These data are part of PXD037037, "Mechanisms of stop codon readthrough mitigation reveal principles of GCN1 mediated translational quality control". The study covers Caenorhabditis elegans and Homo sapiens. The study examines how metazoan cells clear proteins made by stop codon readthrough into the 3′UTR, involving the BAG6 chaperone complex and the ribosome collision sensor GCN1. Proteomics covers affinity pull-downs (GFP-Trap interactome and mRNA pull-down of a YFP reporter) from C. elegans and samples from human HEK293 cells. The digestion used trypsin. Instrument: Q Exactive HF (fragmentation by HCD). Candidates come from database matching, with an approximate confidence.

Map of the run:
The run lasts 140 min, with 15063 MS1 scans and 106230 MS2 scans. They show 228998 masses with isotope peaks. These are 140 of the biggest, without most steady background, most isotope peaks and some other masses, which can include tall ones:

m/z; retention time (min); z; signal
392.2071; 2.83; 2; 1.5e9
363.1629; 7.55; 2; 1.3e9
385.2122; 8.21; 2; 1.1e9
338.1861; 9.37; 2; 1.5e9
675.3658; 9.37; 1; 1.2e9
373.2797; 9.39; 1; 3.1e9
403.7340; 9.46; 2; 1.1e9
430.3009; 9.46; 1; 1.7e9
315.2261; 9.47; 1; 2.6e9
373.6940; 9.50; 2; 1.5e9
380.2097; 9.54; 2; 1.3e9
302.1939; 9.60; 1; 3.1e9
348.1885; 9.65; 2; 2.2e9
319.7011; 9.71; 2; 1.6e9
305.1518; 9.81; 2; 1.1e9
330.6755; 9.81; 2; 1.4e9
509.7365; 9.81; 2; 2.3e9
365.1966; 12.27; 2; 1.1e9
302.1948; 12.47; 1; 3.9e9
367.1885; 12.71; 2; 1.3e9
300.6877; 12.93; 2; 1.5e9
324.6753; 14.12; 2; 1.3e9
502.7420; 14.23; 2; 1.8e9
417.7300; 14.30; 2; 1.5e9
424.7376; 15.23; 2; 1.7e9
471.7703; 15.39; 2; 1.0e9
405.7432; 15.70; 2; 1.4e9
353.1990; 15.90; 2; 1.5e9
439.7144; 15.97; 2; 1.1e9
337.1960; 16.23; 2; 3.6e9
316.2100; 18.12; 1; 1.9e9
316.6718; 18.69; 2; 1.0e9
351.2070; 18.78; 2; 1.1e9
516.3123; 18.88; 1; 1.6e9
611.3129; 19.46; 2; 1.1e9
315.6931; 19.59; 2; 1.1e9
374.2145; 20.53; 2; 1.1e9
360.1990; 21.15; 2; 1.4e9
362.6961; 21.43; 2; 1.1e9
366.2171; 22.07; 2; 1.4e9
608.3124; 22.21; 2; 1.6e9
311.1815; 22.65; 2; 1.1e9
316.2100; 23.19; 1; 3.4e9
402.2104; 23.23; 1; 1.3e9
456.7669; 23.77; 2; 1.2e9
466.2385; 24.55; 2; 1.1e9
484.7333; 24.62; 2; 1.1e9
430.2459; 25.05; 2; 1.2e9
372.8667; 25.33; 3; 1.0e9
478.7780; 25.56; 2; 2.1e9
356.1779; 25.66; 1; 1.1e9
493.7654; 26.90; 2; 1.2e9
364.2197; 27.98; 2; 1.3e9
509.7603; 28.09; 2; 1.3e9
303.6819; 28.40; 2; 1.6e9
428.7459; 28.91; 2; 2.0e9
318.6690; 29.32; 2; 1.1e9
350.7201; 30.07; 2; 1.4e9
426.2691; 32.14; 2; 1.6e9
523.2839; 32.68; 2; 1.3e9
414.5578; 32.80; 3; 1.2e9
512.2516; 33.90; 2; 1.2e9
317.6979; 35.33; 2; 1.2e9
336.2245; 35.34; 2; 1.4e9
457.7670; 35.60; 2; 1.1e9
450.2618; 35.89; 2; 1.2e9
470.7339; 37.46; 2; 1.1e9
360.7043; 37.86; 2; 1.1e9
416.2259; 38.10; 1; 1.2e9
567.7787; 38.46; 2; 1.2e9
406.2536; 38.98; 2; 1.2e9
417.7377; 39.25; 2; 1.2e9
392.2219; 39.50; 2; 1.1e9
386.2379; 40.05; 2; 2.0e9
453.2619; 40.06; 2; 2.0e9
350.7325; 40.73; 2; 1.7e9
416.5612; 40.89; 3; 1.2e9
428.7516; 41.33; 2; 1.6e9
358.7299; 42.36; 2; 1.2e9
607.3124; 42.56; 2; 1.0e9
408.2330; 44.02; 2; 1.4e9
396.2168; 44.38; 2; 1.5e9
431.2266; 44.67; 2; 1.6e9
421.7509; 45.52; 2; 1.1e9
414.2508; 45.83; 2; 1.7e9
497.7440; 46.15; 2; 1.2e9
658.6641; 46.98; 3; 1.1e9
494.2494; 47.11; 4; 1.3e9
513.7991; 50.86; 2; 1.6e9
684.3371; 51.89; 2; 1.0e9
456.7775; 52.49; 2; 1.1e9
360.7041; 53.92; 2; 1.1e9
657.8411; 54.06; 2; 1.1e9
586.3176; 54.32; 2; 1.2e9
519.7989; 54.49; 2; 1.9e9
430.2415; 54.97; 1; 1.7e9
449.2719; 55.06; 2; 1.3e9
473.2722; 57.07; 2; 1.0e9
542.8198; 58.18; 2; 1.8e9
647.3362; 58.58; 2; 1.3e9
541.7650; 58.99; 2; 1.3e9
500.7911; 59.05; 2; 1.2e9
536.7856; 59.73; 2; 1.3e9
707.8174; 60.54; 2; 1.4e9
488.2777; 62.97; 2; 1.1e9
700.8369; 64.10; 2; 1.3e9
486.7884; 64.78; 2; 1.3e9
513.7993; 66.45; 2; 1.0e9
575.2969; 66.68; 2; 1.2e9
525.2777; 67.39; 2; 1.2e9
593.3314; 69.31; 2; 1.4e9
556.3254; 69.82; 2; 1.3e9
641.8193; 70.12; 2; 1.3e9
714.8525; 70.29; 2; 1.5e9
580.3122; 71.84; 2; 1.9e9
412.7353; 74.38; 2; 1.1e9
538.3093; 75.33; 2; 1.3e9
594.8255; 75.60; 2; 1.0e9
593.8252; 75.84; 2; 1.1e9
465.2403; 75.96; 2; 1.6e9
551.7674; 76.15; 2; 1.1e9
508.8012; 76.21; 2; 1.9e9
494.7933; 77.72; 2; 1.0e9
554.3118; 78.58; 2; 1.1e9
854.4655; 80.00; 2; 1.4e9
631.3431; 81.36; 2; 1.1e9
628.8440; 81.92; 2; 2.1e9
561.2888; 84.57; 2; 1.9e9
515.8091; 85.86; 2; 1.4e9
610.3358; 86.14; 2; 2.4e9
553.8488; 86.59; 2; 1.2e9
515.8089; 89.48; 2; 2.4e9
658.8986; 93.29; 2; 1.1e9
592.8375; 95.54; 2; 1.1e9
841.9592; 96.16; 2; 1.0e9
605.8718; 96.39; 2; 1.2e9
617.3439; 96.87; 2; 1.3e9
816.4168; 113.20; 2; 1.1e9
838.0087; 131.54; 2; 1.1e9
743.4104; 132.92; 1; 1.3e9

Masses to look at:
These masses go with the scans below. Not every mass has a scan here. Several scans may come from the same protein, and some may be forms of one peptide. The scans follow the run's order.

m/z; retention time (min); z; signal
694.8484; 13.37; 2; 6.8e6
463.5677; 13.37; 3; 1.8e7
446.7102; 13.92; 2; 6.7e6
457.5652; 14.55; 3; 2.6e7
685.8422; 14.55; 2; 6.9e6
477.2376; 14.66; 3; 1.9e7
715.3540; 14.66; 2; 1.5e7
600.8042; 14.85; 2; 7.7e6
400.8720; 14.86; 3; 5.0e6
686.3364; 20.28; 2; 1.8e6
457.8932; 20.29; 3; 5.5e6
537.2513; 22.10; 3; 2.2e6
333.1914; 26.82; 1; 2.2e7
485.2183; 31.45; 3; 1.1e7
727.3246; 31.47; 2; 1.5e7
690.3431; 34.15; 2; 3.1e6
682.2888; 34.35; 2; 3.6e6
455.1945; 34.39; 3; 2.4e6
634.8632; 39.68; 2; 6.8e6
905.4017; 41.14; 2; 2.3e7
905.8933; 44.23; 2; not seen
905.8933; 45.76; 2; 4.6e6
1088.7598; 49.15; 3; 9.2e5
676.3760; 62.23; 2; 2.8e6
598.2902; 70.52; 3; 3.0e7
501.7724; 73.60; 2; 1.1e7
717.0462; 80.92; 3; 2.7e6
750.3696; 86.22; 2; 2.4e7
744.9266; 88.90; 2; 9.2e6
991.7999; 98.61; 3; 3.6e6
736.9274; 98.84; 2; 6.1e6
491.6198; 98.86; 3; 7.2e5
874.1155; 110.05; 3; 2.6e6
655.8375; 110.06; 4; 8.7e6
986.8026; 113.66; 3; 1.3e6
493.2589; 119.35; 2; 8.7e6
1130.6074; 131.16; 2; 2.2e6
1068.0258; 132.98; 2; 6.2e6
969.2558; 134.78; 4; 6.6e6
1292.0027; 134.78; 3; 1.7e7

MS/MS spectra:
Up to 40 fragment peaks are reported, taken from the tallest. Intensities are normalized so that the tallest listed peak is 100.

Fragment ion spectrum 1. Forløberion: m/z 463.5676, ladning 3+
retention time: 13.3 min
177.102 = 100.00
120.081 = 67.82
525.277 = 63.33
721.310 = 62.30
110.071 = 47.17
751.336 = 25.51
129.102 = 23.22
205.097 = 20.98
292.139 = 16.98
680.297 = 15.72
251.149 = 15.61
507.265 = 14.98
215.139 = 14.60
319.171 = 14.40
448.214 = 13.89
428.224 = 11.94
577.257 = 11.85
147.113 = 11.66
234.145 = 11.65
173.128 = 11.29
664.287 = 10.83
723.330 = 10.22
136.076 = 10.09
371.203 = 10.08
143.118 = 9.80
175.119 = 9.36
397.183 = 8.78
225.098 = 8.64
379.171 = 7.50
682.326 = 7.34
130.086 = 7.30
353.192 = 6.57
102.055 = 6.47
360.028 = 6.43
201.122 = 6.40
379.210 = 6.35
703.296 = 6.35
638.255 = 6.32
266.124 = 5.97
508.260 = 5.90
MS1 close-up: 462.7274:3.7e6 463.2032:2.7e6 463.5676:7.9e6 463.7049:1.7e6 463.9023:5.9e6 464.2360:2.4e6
Best hit: IHQEGDALPGHSK
Probability: 99%
Source protein: Lysine-rich nucleolar protein 1 (KNOP1, Q1ED39, Homo sapiens)
Peaks accounted for: imm(E) at 102.055; imm(H) at 110.071; y1-H2O at 129.102; y1-NH3 at 130.086; y1 at 147.113; y3-H2O^2+ at 177.102; internal HS at 225.098; y2 at 234.145; b2 at 251.149; internal HQ at 266.124; internal PGH at 292.139; y3-H2O at 353.192; y3 at 371.203; internal PGHS at 379.171; b3 at 379.210; y4 at 428.224; y5-H2O at 507.265; y5 at 525.277; b6 at 680.297; b7 at 751.336

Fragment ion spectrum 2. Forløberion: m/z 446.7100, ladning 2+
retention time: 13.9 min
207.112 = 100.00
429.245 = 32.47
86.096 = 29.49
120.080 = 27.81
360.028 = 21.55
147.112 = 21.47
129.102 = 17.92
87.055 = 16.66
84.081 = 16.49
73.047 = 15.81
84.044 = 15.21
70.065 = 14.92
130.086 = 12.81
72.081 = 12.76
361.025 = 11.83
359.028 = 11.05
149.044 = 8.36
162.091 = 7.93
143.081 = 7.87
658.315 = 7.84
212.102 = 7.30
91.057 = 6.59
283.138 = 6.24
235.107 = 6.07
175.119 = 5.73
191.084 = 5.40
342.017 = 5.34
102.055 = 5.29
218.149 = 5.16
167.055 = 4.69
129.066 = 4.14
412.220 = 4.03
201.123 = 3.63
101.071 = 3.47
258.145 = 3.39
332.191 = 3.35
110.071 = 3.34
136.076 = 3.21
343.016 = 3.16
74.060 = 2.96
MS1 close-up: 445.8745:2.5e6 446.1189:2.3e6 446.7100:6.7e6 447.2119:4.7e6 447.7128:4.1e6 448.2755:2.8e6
Best hit: SFNDPNAK
Probability: 99%
Source protein: Zinc finger RNA-binding protein (ZFR, Q96KR1, Homo sapiens)
Peaks accounted for: imm(P) at 70.065; imm(K-NH3) at 84.081; imm(N) at 87.055; imm(F) at 120.080; y1-H2O at 129.102; y1-NH3 at 130.086; y1 at 147.112; y2-NH3 at 201.123; a2 at 207.112; internal PN at 212.102; y2 at 218.149; b2 at 235.107; internal PNA at 283.138; y3 at 332.191; y4-NH3 at 412.220; y4 at 429.245; y6 at 658.315

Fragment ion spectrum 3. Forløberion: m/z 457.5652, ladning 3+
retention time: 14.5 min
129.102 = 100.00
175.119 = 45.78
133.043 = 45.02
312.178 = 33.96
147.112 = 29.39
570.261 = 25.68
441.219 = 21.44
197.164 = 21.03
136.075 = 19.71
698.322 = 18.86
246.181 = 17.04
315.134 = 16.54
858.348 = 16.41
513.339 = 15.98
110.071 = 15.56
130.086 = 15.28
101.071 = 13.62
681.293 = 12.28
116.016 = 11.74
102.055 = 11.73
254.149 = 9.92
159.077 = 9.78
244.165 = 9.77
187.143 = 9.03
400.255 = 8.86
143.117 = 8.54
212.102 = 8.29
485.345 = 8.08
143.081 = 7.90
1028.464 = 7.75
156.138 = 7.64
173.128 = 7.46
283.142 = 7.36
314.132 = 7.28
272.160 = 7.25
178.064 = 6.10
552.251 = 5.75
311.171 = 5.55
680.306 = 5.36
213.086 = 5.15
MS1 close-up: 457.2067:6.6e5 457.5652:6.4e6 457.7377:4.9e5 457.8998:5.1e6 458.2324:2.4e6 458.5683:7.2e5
Best hit: KITGLC(+57.02)QEEHR
Probability: 99%
Source protein: Large ribosomal subunit protein mL66 (MRPS18A, Q9NVS2, Homo sapiens)
Peaks accounted for: imm(Q) at 101.071; imm(E) at 102.055; imm(H) at 110.071; imm(C(cam)) at 133.043; y1 at 175.119; internal ITG-H2O at 254.149; internal ITG at 272.160; y2 at 312.178; b4 at 400.255; y3 at 441.219; a5 at 485.345; b5 at 513.339; y4-H2O at 552.251; y4 at 570.261; y5-H2O at 680.306; y5-NH3 at 681.293; y5 at 698.322; y6 at 858.348; y8 at 1028.464

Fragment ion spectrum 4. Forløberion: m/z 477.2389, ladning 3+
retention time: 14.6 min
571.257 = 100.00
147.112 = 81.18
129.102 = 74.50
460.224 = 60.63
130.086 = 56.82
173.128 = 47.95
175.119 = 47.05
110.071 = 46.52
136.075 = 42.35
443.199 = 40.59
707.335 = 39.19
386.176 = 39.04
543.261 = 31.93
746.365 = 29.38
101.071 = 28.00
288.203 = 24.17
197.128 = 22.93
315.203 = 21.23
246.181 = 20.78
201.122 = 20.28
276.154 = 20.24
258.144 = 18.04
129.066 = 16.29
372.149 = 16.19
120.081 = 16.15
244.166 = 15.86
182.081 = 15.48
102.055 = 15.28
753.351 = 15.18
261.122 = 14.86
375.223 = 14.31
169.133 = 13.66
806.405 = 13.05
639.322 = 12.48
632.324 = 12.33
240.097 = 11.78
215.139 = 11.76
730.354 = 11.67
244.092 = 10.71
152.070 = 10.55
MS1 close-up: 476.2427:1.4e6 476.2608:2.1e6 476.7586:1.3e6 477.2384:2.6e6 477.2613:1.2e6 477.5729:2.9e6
Best hit: RGGDGQINEQVEK
Probability: 99%
Source protein: Peroxisomal membrane protein PEX14 (PEX14, O75381, Homo sapiens)
Peaks accounted for: imm(Q) at 101.071; imm(E) at 102.055; y1-H2O at 129.102; y1-NH3 at 130.086; y1 at 147.112; y2-H2O at 258.144; y2 at 276.154; internal NEQ at 372.149; y3 at 375.223; b4 at 386.176; b5 at 443.199; a6 at 543.261; b6 at 571.257; y5 at 632.324; y6 at 746.365

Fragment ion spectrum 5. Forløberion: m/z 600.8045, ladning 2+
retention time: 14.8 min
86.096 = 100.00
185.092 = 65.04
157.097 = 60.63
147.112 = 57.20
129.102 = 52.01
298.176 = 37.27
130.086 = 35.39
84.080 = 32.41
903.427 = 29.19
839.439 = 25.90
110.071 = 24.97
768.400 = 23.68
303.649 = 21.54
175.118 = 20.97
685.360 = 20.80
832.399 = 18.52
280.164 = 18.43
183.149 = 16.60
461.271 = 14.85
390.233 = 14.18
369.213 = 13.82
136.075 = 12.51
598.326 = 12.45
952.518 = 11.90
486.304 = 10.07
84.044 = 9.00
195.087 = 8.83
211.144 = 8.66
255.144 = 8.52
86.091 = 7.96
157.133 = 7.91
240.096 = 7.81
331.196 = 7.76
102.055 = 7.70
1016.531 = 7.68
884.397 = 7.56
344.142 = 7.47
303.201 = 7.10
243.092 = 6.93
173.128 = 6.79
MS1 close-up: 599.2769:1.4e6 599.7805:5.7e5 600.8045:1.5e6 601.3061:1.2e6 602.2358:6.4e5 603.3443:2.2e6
Best hit: SPLAM(+15.99)SHASGVK
Probability: 99%
Source protein: Lysine-rich nucleolar protein 1 (KNOP1, Q1ED39, Homo sapiens)
Peaks accounted for: imm(K-NH3) at 84.080; imm(L/I) at 86.096; imm(H) at 110.071; y1-H2O at 129.102; y1-NH3 at 130.086; y1 at 147.112; a2 at 157.097; internal PL-CO at 183.149; b2 at 185.092; internal PL at 211.144; b3-H2O at 280.164; b3 at 298.176; y3 at 303.201; b4 at 369.213; y4 at 390.233; y5 at 461.271; y6 at 598.326; y7 at 685.360; y8-CH4SO at 768.400; y8 at 832.399; y9-CH4SO at 839.439; y9 at 903.427; y10-CH4SO at 952.518

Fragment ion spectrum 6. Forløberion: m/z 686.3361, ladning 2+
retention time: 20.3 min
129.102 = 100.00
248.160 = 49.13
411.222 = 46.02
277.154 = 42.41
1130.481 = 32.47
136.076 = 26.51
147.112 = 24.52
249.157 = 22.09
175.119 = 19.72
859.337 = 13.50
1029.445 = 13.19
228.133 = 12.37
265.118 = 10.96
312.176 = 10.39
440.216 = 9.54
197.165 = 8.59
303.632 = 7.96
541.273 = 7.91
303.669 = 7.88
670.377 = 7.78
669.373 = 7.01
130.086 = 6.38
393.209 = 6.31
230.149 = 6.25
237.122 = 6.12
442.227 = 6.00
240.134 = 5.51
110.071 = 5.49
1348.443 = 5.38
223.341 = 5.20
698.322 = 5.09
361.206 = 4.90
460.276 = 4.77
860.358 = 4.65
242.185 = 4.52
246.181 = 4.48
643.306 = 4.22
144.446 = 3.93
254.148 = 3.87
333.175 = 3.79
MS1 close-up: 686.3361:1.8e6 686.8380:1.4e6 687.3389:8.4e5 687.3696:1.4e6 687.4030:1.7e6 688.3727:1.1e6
Against scan 3, the neutral mass is about 0.98 Da heavier. Recurring here: scan 3's y1 and y2. Shifted by that mass: that scan's y6 to 859.337, y8 to 1029.445.
Best hit: KITGLC(+57.02)Q(+0.98)EEHR
Probability: 95%
Source protein: Large ribosomal subunit protein mL66 (MRPS18A, Q9NVS2, Homo sapiens)
Peaks accounted for: imm(H) at 110.071; y1 at 175.119; b2 at 242.185; y2 at 312.176; y6 at 859.337; y8 at 1029.445; y9 at 1130.481

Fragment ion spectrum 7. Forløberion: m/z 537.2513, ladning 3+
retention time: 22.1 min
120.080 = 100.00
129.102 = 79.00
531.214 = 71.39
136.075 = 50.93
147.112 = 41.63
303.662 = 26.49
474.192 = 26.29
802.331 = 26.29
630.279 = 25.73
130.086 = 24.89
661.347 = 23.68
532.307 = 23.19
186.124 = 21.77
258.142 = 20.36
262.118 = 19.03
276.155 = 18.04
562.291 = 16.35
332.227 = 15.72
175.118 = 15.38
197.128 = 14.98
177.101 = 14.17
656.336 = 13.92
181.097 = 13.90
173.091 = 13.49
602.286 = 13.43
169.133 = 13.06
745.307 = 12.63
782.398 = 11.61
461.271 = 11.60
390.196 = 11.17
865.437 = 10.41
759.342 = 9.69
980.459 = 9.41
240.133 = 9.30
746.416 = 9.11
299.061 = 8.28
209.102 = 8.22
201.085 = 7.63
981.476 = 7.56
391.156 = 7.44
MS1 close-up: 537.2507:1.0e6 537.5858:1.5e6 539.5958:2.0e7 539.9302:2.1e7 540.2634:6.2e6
Best hit: RDSDGVDGFEAEGKK
Probability: 99%
Source protein: Zinc finger RNA-binding protein (ZFR, Q96KR1, Homo sapiens)
Peaks accounted for: imm(F) at 120.080; y1-H2O at 129.102; y1-NH3 at 130.086; y1 at 147.112; internal EA-CO at 173.091; internal GK at 186.124; internal EA at 201.085; y5-NH3^2+ at 258.142; y3 at 332.227; y4 at 461.271; b4 at 474.192; b5 at 531.214; y5 at 532.307; a6 at 602.286; b6 at 630.279; y6 at 661.347; b7 at 745.307; b8 at 802.331; y8 at 865.437; y9 at 980.459

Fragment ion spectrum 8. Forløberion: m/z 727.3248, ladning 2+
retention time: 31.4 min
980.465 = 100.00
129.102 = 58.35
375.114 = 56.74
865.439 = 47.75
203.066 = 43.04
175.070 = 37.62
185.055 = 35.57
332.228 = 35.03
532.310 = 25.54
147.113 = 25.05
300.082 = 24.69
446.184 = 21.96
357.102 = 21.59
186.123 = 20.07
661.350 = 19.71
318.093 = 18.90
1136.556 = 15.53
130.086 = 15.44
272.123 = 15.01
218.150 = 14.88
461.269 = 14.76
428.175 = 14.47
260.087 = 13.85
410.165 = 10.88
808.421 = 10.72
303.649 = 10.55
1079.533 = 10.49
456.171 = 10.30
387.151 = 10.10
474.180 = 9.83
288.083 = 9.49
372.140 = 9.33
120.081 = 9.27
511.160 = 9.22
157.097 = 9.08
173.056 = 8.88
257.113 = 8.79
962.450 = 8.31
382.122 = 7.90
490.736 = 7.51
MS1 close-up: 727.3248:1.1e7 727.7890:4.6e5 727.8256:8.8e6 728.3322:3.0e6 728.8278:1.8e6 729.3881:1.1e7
Relative to scan 7, the neutral mass is about 156.10 Da lighter. The peaks in common include scan 7's y1, y3, y4, y5, y6, y8 and y9. Moved by the same mass: scan 7's b4 to 318.093 (b3 here), b5 to 375.114 (b4 here), b6 to 474.180 (b5 here).
Best hit: DSDGVDGFEAEGKK
Probability: 99%
Source protein: Zinc finger RNA-binding protein (ZFR, Q96KR1, Homo sapiens)
Peaks accounted for: imm(F) at 120.081; y1-H2O at 129.102; y1-NH3 at 130.086; y1 at 147.113; internal GV at 157.097; internal DG at 173.056; a2 at 175.070; b2-H2O at 185.055; internal GK at 186.123; b2 at 203.066; internal SDG at 260.087; internal DGV at 272.123; b3-H2O at 300.082; b3 at 318.093; y3 at 332.228; b4-H2O at 357.102; b4 at 375.114; internal DGVD at 387.151; a5 at 446.184; b5-H2O at 456.171; y4 at 461.269; b5 at 474.180; y9^2+ at 490.736; y5 at 532.310; y6 at 661.350; y7 at 808.421; y8 at 865.439; y9-H2O at 962.450; y9 at 980.465; y10 at 1079.533; y11 at 1136.556

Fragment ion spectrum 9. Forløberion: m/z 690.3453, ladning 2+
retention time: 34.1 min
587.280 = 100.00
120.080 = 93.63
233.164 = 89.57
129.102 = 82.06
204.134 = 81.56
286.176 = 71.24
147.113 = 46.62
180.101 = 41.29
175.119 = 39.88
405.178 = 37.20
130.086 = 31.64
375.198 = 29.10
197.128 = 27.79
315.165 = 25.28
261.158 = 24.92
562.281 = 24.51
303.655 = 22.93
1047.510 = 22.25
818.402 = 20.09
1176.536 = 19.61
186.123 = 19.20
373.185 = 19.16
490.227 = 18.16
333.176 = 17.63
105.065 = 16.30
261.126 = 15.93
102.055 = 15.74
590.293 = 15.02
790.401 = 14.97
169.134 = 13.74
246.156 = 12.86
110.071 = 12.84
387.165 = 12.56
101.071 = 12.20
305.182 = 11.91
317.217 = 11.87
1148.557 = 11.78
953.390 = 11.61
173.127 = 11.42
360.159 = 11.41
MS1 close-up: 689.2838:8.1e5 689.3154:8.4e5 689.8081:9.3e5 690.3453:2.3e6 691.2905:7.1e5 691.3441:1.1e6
Best hit: no reliable match

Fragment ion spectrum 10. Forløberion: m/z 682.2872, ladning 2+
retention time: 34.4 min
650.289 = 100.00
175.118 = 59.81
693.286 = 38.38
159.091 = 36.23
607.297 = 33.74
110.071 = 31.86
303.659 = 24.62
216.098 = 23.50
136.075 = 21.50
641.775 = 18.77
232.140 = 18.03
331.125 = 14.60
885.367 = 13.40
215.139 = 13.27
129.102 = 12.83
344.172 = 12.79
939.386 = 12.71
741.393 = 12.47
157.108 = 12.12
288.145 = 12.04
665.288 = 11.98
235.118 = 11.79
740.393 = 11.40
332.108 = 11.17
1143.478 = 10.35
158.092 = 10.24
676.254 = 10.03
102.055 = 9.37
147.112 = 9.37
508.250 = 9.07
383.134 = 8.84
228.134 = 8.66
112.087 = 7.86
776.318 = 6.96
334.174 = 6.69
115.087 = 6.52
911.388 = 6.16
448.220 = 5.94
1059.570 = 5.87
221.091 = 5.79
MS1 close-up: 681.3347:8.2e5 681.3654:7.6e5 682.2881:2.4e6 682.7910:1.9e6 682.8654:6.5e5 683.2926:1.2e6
Best hit: RYEEDM(+15.99)YWR
Probability: 90%
Source protein: Zinc finger RNA-binding protein (ZFR, Q96KR1, Homo sapiens)
Peaks accounted for: imm(E) at 102.055; imm(R-NH3) at 112.087; imm(Y) at 136.075; y1-H2O at 157.108; y1-NH3 at 158.092; imm(W) at 159.091; y1 at 175.118; y2-NH3 at 344.172; y4-CH4SO at 607.297; precursor-CH4SO^2+ at 650.289; a5 at 665.288; b5-NH3 at 676.254; b5 at 693.286; b6-CH4SO at 776.318; b7-CH4SO at 939.386; y8-CH4SO at 1143.478

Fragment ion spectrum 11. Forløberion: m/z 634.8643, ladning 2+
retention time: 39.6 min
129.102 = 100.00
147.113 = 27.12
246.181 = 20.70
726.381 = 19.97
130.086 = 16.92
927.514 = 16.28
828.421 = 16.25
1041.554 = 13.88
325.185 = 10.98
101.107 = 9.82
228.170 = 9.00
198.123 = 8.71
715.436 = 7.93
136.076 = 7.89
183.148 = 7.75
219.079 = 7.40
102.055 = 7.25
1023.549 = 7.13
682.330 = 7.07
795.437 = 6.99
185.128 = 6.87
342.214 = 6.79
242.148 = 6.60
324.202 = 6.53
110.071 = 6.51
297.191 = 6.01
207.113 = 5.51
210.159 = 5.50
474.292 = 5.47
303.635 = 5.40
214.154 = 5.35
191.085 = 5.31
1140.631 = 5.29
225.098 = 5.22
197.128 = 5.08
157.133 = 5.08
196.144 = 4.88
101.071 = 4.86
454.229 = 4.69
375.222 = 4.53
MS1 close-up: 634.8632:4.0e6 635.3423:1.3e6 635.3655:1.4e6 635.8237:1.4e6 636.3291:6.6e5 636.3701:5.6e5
Best hit: KVNPDLQVEVK
Probability: 99%
Source protein: Zinc finger RNA-binding protein (ZFR, Q96KR1, Homo sapiens)
Peaks accounted for: imm(Q) at 101.071; a1 at 101.107; imm(E) at 102.055; y1-H2O at 129.102; y1-NH3 at 130.086; y1 at 147.113; b2-H2O at 210.159; internal LQ-CO at 214.154; b2 at 228.170; internal LQ at 242.148; y2 at 246.181; b3-H2O at 324.202; b3-NH3 at 325.185; b3 at 342.214; y3 at 375.222; internal PDLQ at 454.229; y4 at 474.292; y6 at 715.436; b7 at 795.437; y8 at 927.514; b9 at 1023.549; y9 at 1041.554; y10 at 1140.631

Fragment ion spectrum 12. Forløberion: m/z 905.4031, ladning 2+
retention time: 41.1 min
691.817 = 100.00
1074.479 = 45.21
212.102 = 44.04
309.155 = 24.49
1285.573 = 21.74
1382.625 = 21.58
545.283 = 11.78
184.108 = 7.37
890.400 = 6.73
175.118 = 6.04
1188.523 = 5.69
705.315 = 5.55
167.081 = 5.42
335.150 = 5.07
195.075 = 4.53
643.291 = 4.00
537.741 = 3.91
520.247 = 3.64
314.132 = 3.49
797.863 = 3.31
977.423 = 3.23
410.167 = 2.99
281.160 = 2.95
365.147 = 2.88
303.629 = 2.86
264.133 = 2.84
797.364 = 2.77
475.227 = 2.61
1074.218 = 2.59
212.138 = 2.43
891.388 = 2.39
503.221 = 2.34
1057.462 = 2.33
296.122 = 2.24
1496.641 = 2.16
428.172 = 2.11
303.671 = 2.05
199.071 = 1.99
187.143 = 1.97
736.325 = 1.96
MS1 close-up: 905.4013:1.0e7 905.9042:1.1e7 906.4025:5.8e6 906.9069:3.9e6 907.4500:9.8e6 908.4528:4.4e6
Best hit: ESPNPPNPSGQC(+57.02)PIC(+57.02)R
Probability: 99%
Source protein: Large ribosomal subunit protein mL66 (MRPS18A, Q9NVS2, Homo sapiens)
Peaks accounted for: y1 at 175.118; internal PN-CO at 184.108; b2-H2O at 199.071; internal PN at 212.102; b3-H2O at 296.122; internal PNP at 309.155; b3 at 314.132; y2 at 335.150; b4-H2O at 410.167; b4 at 428.172; internal PNPPN at 520.247; y9^2+ at 537.741; y4 at 545.283; y11^2+ at 643.291; y12^2+ at 691.817; y5 at 705.315; b7 at 736.325; y14^2+ at 797.364; y14^2+ isotope at 797.863; y7 at 890.400; b10 at 977.423; y9-NH3 at 1057.462; y9 at 1074.479; y10 at 1188.523; y11 at 1285.573; y12 at 1382.625

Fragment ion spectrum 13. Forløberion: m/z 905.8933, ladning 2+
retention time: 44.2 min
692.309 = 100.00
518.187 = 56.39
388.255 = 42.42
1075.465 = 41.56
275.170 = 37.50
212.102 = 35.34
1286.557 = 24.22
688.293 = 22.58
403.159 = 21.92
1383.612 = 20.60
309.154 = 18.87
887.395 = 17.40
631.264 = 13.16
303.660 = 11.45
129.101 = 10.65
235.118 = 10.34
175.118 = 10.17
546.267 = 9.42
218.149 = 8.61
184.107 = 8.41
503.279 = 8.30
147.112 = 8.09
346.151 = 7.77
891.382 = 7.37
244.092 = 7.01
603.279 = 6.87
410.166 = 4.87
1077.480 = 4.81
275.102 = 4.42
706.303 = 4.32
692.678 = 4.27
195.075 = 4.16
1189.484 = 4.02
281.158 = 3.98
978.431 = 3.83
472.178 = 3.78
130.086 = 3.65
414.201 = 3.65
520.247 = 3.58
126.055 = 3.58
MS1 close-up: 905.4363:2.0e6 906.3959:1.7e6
Best hit: unassigned

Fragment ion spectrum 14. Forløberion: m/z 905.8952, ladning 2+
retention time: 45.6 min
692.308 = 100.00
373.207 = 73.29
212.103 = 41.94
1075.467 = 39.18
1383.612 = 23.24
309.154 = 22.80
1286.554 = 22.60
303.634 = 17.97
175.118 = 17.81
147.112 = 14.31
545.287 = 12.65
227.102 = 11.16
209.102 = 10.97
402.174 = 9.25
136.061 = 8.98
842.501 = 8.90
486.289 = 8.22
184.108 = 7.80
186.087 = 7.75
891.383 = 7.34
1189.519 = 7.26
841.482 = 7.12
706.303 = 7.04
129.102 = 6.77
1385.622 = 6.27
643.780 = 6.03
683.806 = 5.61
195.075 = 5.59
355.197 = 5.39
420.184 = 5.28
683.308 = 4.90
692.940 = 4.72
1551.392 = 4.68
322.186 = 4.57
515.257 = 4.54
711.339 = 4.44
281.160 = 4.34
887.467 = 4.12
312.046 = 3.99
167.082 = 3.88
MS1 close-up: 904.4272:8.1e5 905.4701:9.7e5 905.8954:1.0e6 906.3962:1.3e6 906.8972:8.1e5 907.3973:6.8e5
Compared with scan 12, the neutral mass is about 0.98 Da heavier. Recurring here: scan 12's y1 and y4. Shifted by that mass, divided by the ion's charge: scan 12's y7 to 891.383, y9 to 1075.467, y10 to 1189.519, y11 to 1286.554, y11^2+ to 643.780.
Best hit: ESPNPPNPSGQ(+0.98)C(+57.02)PIC(+57.02)R
Probability: 85%
Source protein: Large ribosomal subunit protein mL66 (MRPS18A, Q9NVS2, Homo sapiens)
Peaks accounted for: y1 at 175.118; internal PN-CO at 184.108; internal PN at 212.103; internal PNP at 309.154; y4 at 545.287; y11^2+ at 643.780; y12-H2O^2+ at 683.308; y12-NH3^2+ at 683.806; y12^2+ at 692.308; y7 at 891.383; y9 at 1075.467; y10 at 1189.519; y11 at 1286.554; y12 at 1383.612

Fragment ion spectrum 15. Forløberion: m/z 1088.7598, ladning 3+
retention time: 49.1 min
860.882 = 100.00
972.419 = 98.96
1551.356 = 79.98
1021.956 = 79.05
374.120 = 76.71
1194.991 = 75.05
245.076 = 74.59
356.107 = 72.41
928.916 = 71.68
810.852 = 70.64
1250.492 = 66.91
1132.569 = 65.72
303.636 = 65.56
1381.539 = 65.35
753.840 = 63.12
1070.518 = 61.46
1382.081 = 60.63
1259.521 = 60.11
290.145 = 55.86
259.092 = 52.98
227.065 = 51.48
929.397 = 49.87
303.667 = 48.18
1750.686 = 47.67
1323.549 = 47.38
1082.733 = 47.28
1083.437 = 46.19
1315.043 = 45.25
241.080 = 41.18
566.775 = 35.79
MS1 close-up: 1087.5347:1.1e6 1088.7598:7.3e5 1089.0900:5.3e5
Best hit: EDEEDEEDDDVSHVDEEDC(+57.02)LGVQREDR at M+1
Probability: 90%
Source protein: Peroxisomal membrane protein PEX14 (PEX14, O75381, Homo sapiens)
Peaks accounted for: b2-H2O at 227.065; internal EE-H2O at 241.080; b2 at 245.076; internal EE at 259.092; y2 at 290.145; b3-H2O at 356.107; b3 at 374.120; y9^2+ at 566.775; y13^2+ at 810.852; y15^2+ at 928.916; y16^2+ at 972.419; y17^2+ at 1021.956; precursor-NH3^3+ at 1082.733; y9 at 1132.569; y21-NH3^2+ at 1250.492; y22-NH3^2+ at 1315.043; y22^2+ at 1323.549

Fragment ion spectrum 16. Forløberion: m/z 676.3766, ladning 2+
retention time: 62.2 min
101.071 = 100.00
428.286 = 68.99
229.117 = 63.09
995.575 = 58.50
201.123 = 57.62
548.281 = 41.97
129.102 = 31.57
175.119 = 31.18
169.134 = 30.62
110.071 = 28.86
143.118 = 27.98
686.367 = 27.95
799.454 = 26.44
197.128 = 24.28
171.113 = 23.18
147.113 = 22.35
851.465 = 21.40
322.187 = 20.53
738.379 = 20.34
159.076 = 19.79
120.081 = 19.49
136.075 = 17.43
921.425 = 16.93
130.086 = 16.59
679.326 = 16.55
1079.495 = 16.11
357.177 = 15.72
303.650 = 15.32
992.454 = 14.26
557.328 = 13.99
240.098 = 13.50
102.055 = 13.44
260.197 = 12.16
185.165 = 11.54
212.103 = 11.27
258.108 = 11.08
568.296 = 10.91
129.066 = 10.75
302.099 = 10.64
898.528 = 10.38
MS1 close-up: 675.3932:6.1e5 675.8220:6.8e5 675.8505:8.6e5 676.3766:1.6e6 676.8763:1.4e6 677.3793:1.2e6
Best hit: VEQPVIEEPALK
Probability: 99%
Source protein: Lysine-rich nucleolar protein 1 (KNOP1, Q1ED39, Homo sapiens)
Peaks accounted for: imm(Q) at 101.071; imm(E) at 102.055; y1-H2O at 129.102; y1-NH3 at 130.086; y1 at 147.113; a2 at 201.123; b2 at 229.117; y2 at 260.197; b3 at 357.177; y4 at 428.286; y5 at 557.328; internal PVIEE at 568.296; y6 at 686.367; y7 at 799.454; y8 at 898.528; y9 at 995.575

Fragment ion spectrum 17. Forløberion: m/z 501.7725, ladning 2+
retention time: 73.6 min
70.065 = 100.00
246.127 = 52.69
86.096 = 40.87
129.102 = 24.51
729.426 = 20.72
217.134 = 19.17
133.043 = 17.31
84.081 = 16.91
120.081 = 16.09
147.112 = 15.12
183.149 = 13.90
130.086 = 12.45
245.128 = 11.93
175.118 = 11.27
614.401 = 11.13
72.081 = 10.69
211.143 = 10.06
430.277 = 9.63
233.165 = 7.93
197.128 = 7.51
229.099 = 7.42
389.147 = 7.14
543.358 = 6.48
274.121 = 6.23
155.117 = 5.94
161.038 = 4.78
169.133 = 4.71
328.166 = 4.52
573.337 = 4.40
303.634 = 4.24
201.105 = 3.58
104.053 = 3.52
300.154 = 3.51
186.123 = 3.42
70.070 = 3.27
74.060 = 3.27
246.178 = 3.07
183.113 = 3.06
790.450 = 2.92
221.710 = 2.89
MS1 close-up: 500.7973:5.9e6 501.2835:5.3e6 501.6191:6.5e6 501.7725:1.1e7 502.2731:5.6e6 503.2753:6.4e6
Best hit: C(+57.02)LDALAALR
Probability: 99%
Source protein: Zinc finger RNA-binding protein (ZFR, Q96KR1, Homo sapiens)
Peaks accounted for: imm(L/I) at 86.096; a1 at 133.043; y1 at 175.118; a2 at 246.127; b2 at 274.121; internal LDA at 300.154; b3 at 389.147; y4 at 430.277; y5 at 543.358; y6 at 614.401; y7 at 729.426

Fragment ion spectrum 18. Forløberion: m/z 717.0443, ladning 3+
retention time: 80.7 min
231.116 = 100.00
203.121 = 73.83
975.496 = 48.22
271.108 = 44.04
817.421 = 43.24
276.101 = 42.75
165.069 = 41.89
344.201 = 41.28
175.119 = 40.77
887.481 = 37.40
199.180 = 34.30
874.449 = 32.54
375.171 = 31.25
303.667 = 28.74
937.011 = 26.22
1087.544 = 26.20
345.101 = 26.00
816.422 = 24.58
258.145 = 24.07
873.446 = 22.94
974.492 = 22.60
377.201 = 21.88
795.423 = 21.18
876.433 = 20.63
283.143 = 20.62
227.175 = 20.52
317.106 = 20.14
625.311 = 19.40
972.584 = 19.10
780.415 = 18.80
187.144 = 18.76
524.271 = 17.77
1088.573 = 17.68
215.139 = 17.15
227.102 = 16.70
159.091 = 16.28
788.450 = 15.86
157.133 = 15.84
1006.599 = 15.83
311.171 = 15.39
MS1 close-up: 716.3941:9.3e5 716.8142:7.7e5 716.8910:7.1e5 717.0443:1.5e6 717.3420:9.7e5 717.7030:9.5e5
Best hit: M(+15.99)QVTITLTSPIIREENMR at M+1
Probability: 80%
Source protein: Zinc finger RNA-binding protein (ZFR, Q96KR1, Homo sapiens), if the peptide is right
Peaks accounted for: y1 at 175.119; b2 at 276.101; b3-CH4SO at 311.171; b3 at 375.171; y13^2+ at 780.415; y15^2+ at 887.481; y16^2+ at 937.011; b9-NH3 at 974.492; b9-NH3 isotope at 975.496; b10 at 1088.573

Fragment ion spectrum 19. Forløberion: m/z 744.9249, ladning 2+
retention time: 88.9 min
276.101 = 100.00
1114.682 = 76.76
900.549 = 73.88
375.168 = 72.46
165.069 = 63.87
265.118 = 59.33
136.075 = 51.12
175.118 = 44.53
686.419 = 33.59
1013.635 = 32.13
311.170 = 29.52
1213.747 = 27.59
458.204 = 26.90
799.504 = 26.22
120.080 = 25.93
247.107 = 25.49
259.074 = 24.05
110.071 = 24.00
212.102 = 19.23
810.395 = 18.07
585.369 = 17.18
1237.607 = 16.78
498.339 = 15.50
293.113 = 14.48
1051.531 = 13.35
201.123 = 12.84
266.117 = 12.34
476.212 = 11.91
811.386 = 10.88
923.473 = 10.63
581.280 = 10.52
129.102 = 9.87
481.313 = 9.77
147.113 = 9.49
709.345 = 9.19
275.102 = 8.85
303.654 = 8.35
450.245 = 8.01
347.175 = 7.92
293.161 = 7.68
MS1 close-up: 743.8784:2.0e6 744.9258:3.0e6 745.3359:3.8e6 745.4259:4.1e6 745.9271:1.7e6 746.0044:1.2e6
Best hit: M(+15.99)QVTITLTSPIIR
Probability: 99%
Source protein: Zinc finger RNA-binding protein (ZFR, Q96KR1, Homo sapiens)
Peaks accounted for: y1 at 175.118; internal VT at 201.123; b2-CH4SO at 212.102; b2-NH3 at 259.074; b2 at 276.101; b3-CH4SO at 311.170; a3 at 347.175; b3 at 375.168; b4-H2O at 458.204; b4 at 476.212; y4-NH3 at 481.313; y4 at 498.339; y5 at 585.369; y6 at 686.419; y7 at 799.504; y8 at 900.549; y9 at 1013.635; y10 at 1114.682; y11 at 1213.747

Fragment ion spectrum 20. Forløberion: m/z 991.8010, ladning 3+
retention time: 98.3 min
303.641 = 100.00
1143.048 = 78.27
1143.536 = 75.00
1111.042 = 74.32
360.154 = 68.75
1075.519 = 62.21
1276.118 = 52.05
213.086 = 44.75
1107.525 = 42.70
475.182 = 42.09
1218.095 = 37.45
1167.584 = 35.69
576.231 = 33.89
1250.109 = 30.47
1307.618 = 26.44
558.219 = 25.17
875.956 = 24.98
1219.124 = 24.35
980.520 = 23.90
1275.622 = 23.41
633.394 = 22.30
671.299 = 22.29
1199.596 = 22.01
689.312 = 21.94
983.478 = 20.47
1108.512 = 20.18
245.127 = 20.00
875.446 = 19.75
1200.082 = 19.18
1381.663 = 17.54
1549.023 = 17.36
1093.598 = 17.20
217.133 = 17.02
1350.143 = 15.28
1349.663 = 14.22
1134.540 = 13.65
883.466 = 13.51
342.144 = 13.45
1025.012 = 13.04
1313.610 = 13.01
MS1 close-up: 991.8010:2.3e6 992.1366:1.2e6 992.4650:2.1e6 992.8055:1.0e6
Best hit: DPFDTLATM(+15.99)TDQQREDITSSAQFALR
Probability: 90%
Source protein: Zinc finger RNA-binding protein (ZFR, Q96KR1, Homo sapiens)
Peaks accounted for: b2 at 213.086; internal PF-CO at 217.133; internal PF at 245.127; b3-H2O at 342.144; b3 at 360.154; b4 at 475.182; b5-H2O at 558.219; b5 at 576.231; b6-H2O at 671.299; b6 at 689.312; y15^2+ at 875.446; y9 at 980.520; y17^2+ at 983.478; y19-CH4SO^2+ at 1075.519; y10 at 1093.598; y19^2+ at 1107.525; y20-CH4SO^2+ at 1111.042; y20-NH3^2+ at 1134.540; y20^2+ at 1143.048; y21-CH4SO^2+ at 1167.584; y21^2+ at 1199.596; y22^2+ at 1250.109; y23-CH4SO^2+ at 1275.622; y23-CH4SO^2+ isotope at 1276.118; y23^2+ at 1307.618

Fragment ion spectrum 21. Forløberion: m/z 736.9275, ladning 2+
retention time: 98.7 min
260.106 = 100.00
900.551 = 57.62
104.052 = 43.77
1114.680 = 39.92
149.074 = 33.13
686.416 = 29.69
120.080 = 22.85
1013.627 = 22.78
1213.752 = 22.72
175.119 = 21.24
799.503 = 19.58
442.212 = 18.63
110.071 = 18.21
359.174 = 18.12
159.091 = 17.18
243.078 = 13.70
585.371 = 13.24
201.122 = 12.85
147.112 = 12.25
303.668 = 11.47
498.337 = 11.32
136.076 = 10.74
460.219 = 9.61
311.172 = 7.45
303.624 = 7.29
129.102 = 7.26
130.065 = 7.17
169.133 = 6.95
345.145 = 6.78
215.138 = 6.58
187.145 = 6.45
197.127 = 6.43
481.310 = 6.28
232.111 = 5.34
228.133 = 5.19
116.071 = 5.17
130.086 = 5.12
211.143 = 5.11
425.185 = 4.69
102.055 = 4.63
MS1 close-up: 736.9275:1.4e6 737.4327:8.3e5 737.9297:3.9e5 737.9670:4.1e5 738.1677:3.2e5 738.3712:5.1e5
Relative to scan 19, this peptide measures about 15.99 Da lighter. Shared peaks include scan 19's y4, y5, y6, y7, y8, y9, y10 and y11. Moved by the same mass: that scan's b2 to 260.106, b3 to 359.174, b4 to 460.219.
Best hit: MQVTITLTSPIIR
Probability: 99%
Source protein: Zinc finger RNA-binding protein (ZFR, Q96KR1, Homo sapiens)
Peaks accounted for: imm(M) at 104.052; y1 at 175.119; internal TI-CO at 187.145; internal TI-H2O at 197.127; internal VT at 201.122; internal PI at 211.143; internal TI at 215.138; internal QV at 228.133; a2 at 232.111; b2-NH3 at 243.078; b2 at 260.106; b3 at 359.174; b4-H2O at 442.212; b4 at 460.219; y4-NH3 at 481.310; y4 at 498.337; y5 at 585.371; y6 at 686.416; y7 at 799.503; y8 at 900.551; y9 at 1013.627; y10 at 1114.680; y11 at 1213.752

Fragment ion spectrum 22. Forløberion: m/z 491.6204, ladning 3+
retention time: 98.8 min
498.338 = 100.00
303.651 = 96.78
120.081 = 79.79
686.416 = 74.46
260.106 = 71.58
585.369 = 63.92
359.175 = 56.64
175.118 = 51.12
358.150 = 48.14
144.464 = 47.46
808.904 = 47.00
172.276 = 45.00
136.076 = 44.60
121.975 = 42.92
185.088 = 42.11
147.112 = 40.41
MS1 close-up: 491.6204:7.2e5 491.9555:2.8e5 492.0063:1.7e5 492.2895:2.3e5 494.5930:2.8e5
Same neutral mass as scan 21, at another charge and at about the same time. Shared peaks include that scan's b2, b3, y1, y4, y5 and y6.
Best hit: MQVTITLTSPIIR
Probability: 99%
Source protein: Zinc finger RNA-binding protein (ZFR, Q96KR1, Homo sapiens)
Peaks accounted for: y1 at 175.118; b2 at 260.106; b3 at 359.175; y4 at 498.338; y5 at 585.369; y6 at 686.416

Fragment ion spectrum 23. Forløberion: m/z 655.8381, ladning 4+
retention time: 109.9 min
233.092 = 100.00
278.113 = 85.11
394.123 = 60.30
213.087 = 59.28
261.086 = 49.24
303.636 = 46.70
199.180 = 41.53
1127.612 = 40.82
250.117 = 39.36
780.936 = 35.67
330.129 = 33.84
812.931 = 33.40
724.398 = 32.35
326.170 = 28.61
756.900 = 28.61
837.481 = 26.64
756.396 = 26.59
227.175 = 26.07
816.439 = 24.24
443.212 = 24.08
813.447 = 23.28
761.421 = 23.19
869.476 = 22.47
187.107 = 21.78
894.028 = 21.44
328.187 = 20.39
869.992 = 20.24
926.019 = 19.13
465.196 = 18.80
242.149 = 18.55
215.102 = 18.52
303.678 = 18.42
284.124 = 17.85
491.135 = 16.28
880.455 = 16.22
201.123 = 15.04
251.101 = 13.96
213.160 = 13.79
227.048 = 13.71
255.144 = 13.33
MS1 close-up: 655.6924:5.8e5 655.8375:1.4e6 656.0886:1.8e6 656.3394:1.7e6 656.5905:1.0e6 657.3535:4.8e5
Best hit: YNYDDVLLLSQFIRPHGGM(+15.99)LPR
Probability: 90%
Source protein: Large ribosomal subunit protein mL66 (MRPS18A, Q9NVS2, Homo sapiens)
Peaks accounted for: a2 at 250.117; y2-NH3 at 255.144; b2-NH3 at 261.086; b2 at 278.113; internal DVL at 328.187; internal DDV at 330.129; internal YDD at 394.123; internal DDVL at 443.212; y13-CH4SO^2+ at 724.398; y13^2+ at 756.396; y13^2+ isotope at 756.900; y14-CH4SO^2+ at 780.936; y14^2+ at 812.931; y8-CH4SO at 816.439; y15-CH4SO^2+ at 837.481; y15^2+ at 869.476; y8 at 880.455; y16^2+ at 926.019

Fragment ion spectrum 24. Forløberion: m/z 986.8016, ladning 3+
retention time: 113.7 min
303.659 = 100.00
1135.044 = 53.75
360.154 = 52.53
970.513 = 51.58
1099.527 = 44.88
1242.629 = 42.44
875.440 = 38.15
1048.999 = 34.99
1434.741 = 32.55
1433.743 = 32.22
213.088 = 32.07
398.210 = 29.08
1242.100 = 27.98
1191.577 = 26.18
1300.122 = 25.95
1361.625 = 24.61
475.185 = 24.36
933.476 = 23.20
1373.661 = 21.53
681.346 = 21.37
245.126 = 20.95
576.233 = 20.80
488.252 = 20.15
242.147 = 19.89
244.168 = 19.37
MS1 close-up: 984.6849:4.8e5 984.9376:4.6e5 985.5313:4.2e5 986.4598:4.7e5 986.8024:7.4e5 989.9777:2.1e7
Best hit: DPFDTLATMTDQQREDITSSAQFALR at M+1
Probability: 90%
Source protein: Zinc finger RNA-binding protein (ZFR, Q96KR1, Homo sapiens)
Peaks accounted for: b2 at 213.088; internal PF at 245.126; b3 at 360.154; b4 at 475.185; b5 at 576.233; y15^2+ at 875.440; y18^2+ at 1048.999; y19^2+ at 1099.527; y20^2+ at 1135.044; y21^2+ at 1191.577; y22^2+ at 1242.100

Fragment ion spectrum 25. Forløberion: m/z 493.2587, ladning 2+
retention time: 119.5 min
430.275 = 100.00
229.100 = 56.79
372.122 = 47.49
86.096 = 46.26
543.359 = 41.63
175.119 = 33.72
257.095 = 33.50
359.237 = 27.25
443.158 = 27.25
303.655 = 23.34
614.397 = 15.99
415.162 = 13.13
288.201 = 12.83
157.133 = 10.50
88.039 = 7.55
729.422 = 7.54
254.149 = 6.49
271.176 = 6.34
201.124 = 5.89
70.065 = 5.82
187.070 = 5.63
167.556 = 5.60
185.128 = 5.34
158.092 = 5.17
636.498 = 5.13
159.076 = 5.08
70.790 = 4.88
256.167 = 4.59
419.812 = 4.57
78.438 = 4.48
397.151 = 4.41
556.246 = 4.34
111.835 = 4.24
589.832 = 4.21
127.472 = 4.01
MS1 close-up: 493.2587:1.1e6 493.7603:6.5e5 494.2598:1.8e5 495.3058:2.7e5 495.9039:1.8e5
Relative to scan 17, this peptide measures about 17.03 Da lighter. Recurring here: that scan's y1, y4, y5, y6 and y7. Moved by the same mass: scan 17's b2 to 257.095, b3 to 372.122.
Best hit: C(+39.99)LDALAALR
Probability: 75%
Source protein: Zinc finger RNA-binding protein (ZFR, Q96KR1, Homo sapiens), if the peptide is right
Peaks accounted for: imm(L/I) at 86.096; imm(D) at 88.039; internal AL-CO at 157.133; y1-NH3 at 158.092; internal DA-CO at 159.076; y1 at 175.119; internal AL at 185.128; internal DA at 187.070; a2 at 229.100; internal ALA at 256.167; b2 at 257.095; y2-NH3 at 271.176; y2 at 288.201; y3 at 359.237; b3 at 372.122; a4 at 415.162; y4 at 430.275; b4 at 443.158; y5 at 543.359; b5 at 556.246; y6 at 614.397; y7 at 729.422

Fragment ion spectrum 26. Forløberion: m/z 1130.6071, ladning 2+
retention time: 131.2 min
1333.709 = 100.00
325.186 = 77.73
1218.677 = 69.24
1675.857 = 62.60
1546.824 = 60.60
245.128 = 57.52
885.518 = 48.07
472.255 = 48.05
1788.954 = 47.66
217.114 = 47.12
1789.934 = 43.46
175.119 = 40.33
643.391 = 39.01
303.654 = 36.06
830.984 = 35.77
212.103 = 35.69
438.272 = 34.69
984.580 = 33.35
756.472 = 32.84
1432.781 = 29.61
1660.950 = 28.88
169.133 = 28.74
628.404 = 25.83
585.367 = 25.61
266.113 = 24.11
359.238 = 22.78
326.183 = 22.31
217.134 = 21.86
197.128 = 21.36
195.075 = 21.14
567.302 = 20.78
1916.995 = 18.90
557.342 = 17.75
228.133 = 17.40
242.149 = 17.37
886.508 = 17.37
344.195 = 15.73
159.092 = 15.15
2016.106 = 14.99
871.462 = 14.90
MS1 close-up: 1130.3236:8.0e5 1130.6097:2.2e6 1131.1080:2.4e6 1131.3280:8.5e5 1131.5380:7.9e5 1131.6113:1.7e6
Best hit: FPVQLENVDSFVELGQVALR
Probability: 90%
Source protein: Nicastrin (NCSTN, Q92542, Homo sapiens)
Peaks accounted for: internal PV-CO at 169.133; y1 at 175.119; internal PV at 197.128; a2 at 217.134; internal VQ at 228.133; internal QL at 242.149; b2 at 245.128; internal PVQ at 325.186; b3-H2O at 326.183; b3 at 344.195; y3 at 359.238; internal PVQL at 438.272; b4 at 472.255; y6 at 643.391; y7 at 756.472; y8 at 885.518; y9 at 984.580; y11 at 1218.677; y12 at 1333.709; y13 at 1432.781; y14 at 1546.824; y15 at 1675.857; y16 at 1788.954; y17 at 1916.995; y18 at 2016.106

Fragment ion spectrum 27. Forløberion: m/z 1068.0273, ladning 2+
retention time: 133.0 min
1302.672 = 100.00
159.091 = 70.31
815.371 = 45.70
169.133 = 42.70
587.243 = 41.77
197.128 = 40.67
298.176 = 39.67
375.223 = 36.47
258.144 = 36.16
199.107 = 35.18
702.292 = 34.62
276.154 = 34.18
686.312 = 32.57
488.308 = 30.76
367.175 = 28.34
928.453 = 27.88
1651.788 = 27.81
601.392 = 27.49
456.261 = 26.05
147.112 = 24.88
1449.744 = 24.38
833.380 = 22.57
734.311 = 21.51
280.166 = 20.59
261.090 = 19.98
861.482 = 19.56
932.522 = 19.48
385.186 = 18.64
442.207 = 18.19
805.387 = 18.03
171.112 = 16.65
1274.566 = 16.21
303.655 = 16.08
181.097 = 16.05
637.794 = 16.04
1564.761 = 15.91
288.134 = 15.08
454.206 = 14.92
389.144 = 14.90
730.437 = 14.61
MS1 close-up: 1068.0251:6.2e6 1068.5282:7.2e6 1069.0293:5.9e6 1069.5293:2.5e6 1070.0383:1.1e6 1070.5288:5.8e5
Best hit: VPTWSDFPSWAMELLVEK
Probability: 99%
Source protein: Zinc finger RNA-binding protein (ZFR, Q96KR1, Homo sapiens)
Peaks accounted for: y1 at 147.112; imm(W) at 159.091; a2 at 169.133; internal PT-CO at 171.112; internal PT-H2O at 181.097; b2 at 197.128; internal PT at 199.107; y2-H2O at 258.144; internal ME at 261.090; y2 at 276.154; b3-H2O at 280.166; internal TW at 288.134; b3 at 298.176; internal PTW-H2O at 367.175; y3 at 375.223; internal PTW at 385.186; internal WSD at 389.144; internal PSWA at 442.207; y4 at 488.308; internal PTWSD at 587.243; y5 at 601.392; b6 at 686.312; internal PSWAME at 702.292; y6 at 730.437; internal PTWSDF at 734.311; a7 at 805.387; b7-H2O at 815.371; b7 at 833.380; y7 at 861.482; b11 at 1274.566; y11 at 1302.672; y12 at 1449.744; y13 at 1564.761; y14 at 1651.788

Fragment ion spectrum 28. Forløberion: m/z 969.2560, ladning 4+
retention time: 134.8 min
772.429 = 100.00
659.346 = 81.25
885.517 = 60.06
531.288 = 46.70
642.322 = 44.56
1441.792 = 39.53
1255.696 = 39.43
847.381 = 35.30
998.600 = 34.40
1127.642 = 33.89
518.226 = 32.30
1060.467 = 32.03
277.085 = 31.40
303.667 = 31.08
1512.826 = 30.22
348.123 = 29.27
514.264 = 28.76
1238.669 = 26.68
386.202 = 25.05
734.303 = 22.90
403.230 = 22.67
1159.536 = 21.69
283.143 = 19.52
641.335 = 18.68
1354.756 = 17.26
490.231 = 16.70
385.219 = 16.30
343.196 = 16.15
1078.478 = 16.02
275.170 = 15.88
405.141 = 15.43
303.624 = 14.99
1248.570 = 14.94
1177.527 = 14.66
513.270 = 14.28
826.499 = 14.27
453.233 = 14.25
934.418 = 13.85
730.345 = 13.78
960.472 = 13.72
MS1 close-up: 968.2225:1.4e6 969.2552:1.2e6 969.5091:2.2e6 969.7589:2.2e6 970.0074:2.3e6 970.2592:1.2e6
Best hit: M(+15.99)EAGLSELSGSVAQTVTQLQTTLASVQELLIQQQQK
Probability: 99%
Source protein: Peroxisomal membrane protein PEX14 (PEX14, O75381, Homo sapiens)
Peaks accounted for: y2 at 275.170; b2 at 277.085; internal TQL at 343.196; b3 at 348.123; y3-H2O at 385.219; y3-NH3 at 386.202; y3 at 403.230; b4 at 405.141; a5 at 490.231; y4-NH3 at 514.264; b5 at 518.226; y4 at 531.288; y5-NH3 at 642.322; y5 at 659.346; b7 at 734.303; y6 at 772.429; b8 at 847.381; y7 at 885.517; b9 at 934.418; y8 at 998.600; b11-H2O at 1060.467; b11 at 1078.478; y9 at 1127.642; b12-H2O at 1159.536; b12 at 1177.527; y10-NH3 at 1238.669; b13 at 1248.570; y10 at 1255.696; y11 at 1354.756; y12 at 1441.792; y13 at 1512.826

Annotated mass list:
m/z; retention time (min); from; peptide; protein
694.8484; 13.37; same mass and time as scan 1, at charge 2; IHQEGDALPGHSK; KNOP1
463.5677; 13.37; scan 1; IHQEGDALPGHSK; KNOP1
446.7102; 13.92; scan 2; SFNDPNAK; ZFR
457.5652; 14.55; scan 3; KITGLC(+57.02)QEEHR; MRPS18A
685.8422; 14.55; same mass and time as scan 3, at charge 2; KITGLC(+57.02)QEEHR; MRPS18A
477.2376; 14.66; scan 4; RGGDGQINEQVEK; PEX14
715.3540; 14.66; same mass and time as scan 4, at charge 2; RGGDGQINEQVEK; PEX14
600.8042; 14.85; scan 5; SPLAM(+15.99)SHASGVK; KNOP1
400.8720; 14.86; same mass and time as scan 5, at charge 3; SPLAM(+15.99)SHASGVK; KNOP1
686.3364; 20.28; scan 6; KITGLC(+57.02)Q(+0.98)EEHR; MRPS18A
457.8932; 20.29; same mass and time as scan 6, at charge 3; KITGLC(+57.02)Q(+0.98)EEHR; MRPS18A
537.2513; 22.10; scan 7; RDSDGVDGFEAEGKK; ZFR
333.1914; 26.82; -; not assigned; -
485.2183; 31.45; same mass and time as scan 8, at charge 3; DSDGVDGFEAEGKK; ZFR
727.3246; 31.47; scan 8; DSDGVDGFEAEGKK; ZFR
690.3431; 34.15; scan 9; not assigned; -
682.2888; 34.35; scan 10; RYEEDM(+15.99)YWR; ZFR
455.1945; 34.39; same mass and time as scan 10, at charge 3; RYEEDM(+15.99)YWR; ZFR
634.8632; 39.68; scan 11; KVNPDLQVEVK; ZFR
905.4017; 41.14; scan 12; ESPNPPNPSGQC(+57.02)PIC(+57.02)R; MRPS18A
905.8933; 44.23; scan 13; not assigned; -
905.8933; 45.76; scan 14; ESPNPPNPSGQ(+0.98)C(+57.02)PIC(+57.02)R; MRPS18A
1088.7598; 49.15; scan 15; EDEEDEEDDDVSHVDEEDC(+57.02)LGVQREDR at M+1; PEX14
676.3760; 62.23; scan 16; VEQPVIEEPALK; KNOP1
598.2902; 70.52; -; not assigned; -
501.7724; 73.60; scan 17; C(+57.02)LDALAALR; ZFR
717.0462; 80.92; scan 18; M(+15.99)QVTITLTSPIIREENMR at M+1 (uncertain); ZFR, if the peptide is right
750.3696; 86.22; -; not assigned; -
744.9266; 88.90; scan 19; M(+15.99)QVTITLTSPIIR; ZFR
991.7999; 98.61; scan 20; DPFDTLATM(+15.99)TDQQREDITSSAQFALR; ZFR
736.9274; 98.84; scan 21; MQVTITLTSPIIR; ZFR
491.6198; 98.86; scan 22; MQVTITLTSPIIR; ZFR
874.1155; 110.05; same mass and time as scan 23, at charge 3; YNYDDVLLLSQFIRPHGGM(+15.99)LPR; MRPS18A
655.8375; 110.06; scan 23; YNYDDVLLLSQFIRPHGGM(+15.99)LPR; MRPS18A
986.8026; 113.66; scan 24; DPFDTLATMTDQQREDITSSAQFALR at M+1; ZFR
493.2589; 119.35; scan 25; C(+39.99)LDALAALR (uncertain); ZFR, if the peptide is right
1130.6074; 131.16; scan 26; FPVQLENVDSFVELGQVALR; NCSTN
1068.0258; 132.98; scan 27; VPTWSDFPSWAMELLVEK; ZFR
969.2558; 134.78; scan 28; M(+15.99)EAGLSELSGSVAQTVTQLQTTLASVQELLIQQQQK; PEX14
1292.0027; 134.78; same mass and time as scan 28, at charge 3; M(+15.99)EAGLSELSGSVAQTVTQLQTTLASVQELLIQQQQK; PEX14

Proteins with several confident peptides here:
- Scans 1, 5 and 16: 3 peptides of Lysine-rich nucleolar protein 1 (KNOP1, Q1ED39, Homo sapiens). These scans cover residues 119-130, 218-230 and 276-287 of its 458 residues.
- Scans 2, 7, 8, 10, 11, 17, 19, 20, 21, 22, 24 and 27: 9 peptides of Zinc finger RNA-binding protein (ZFR, Q96KR1, Homo sapiens). These scans cover residues 590-597, 613-623, 661-669, 861-873, 899-907, 936-953, 994-1019 and 1052-1066 of its 1074 residues. Scans 18 and 25 may belong here too.
- Scans 3, 6, 12, 14 and 23: 3 peptides of Large ribosomal subunit protein mL66 (MRPS18A, Q9NVS2, Homo sapiens). These scans cover residues 59-74 and 81-113 of its 196 residues.
- Scans 4, 15 and 28: 3 peptides of Peroxisomal membrane protein PEX14 (PEX14, O75381, Homo sapiens). These scans cover residues 148-183 and 324-363 of its 377 residues.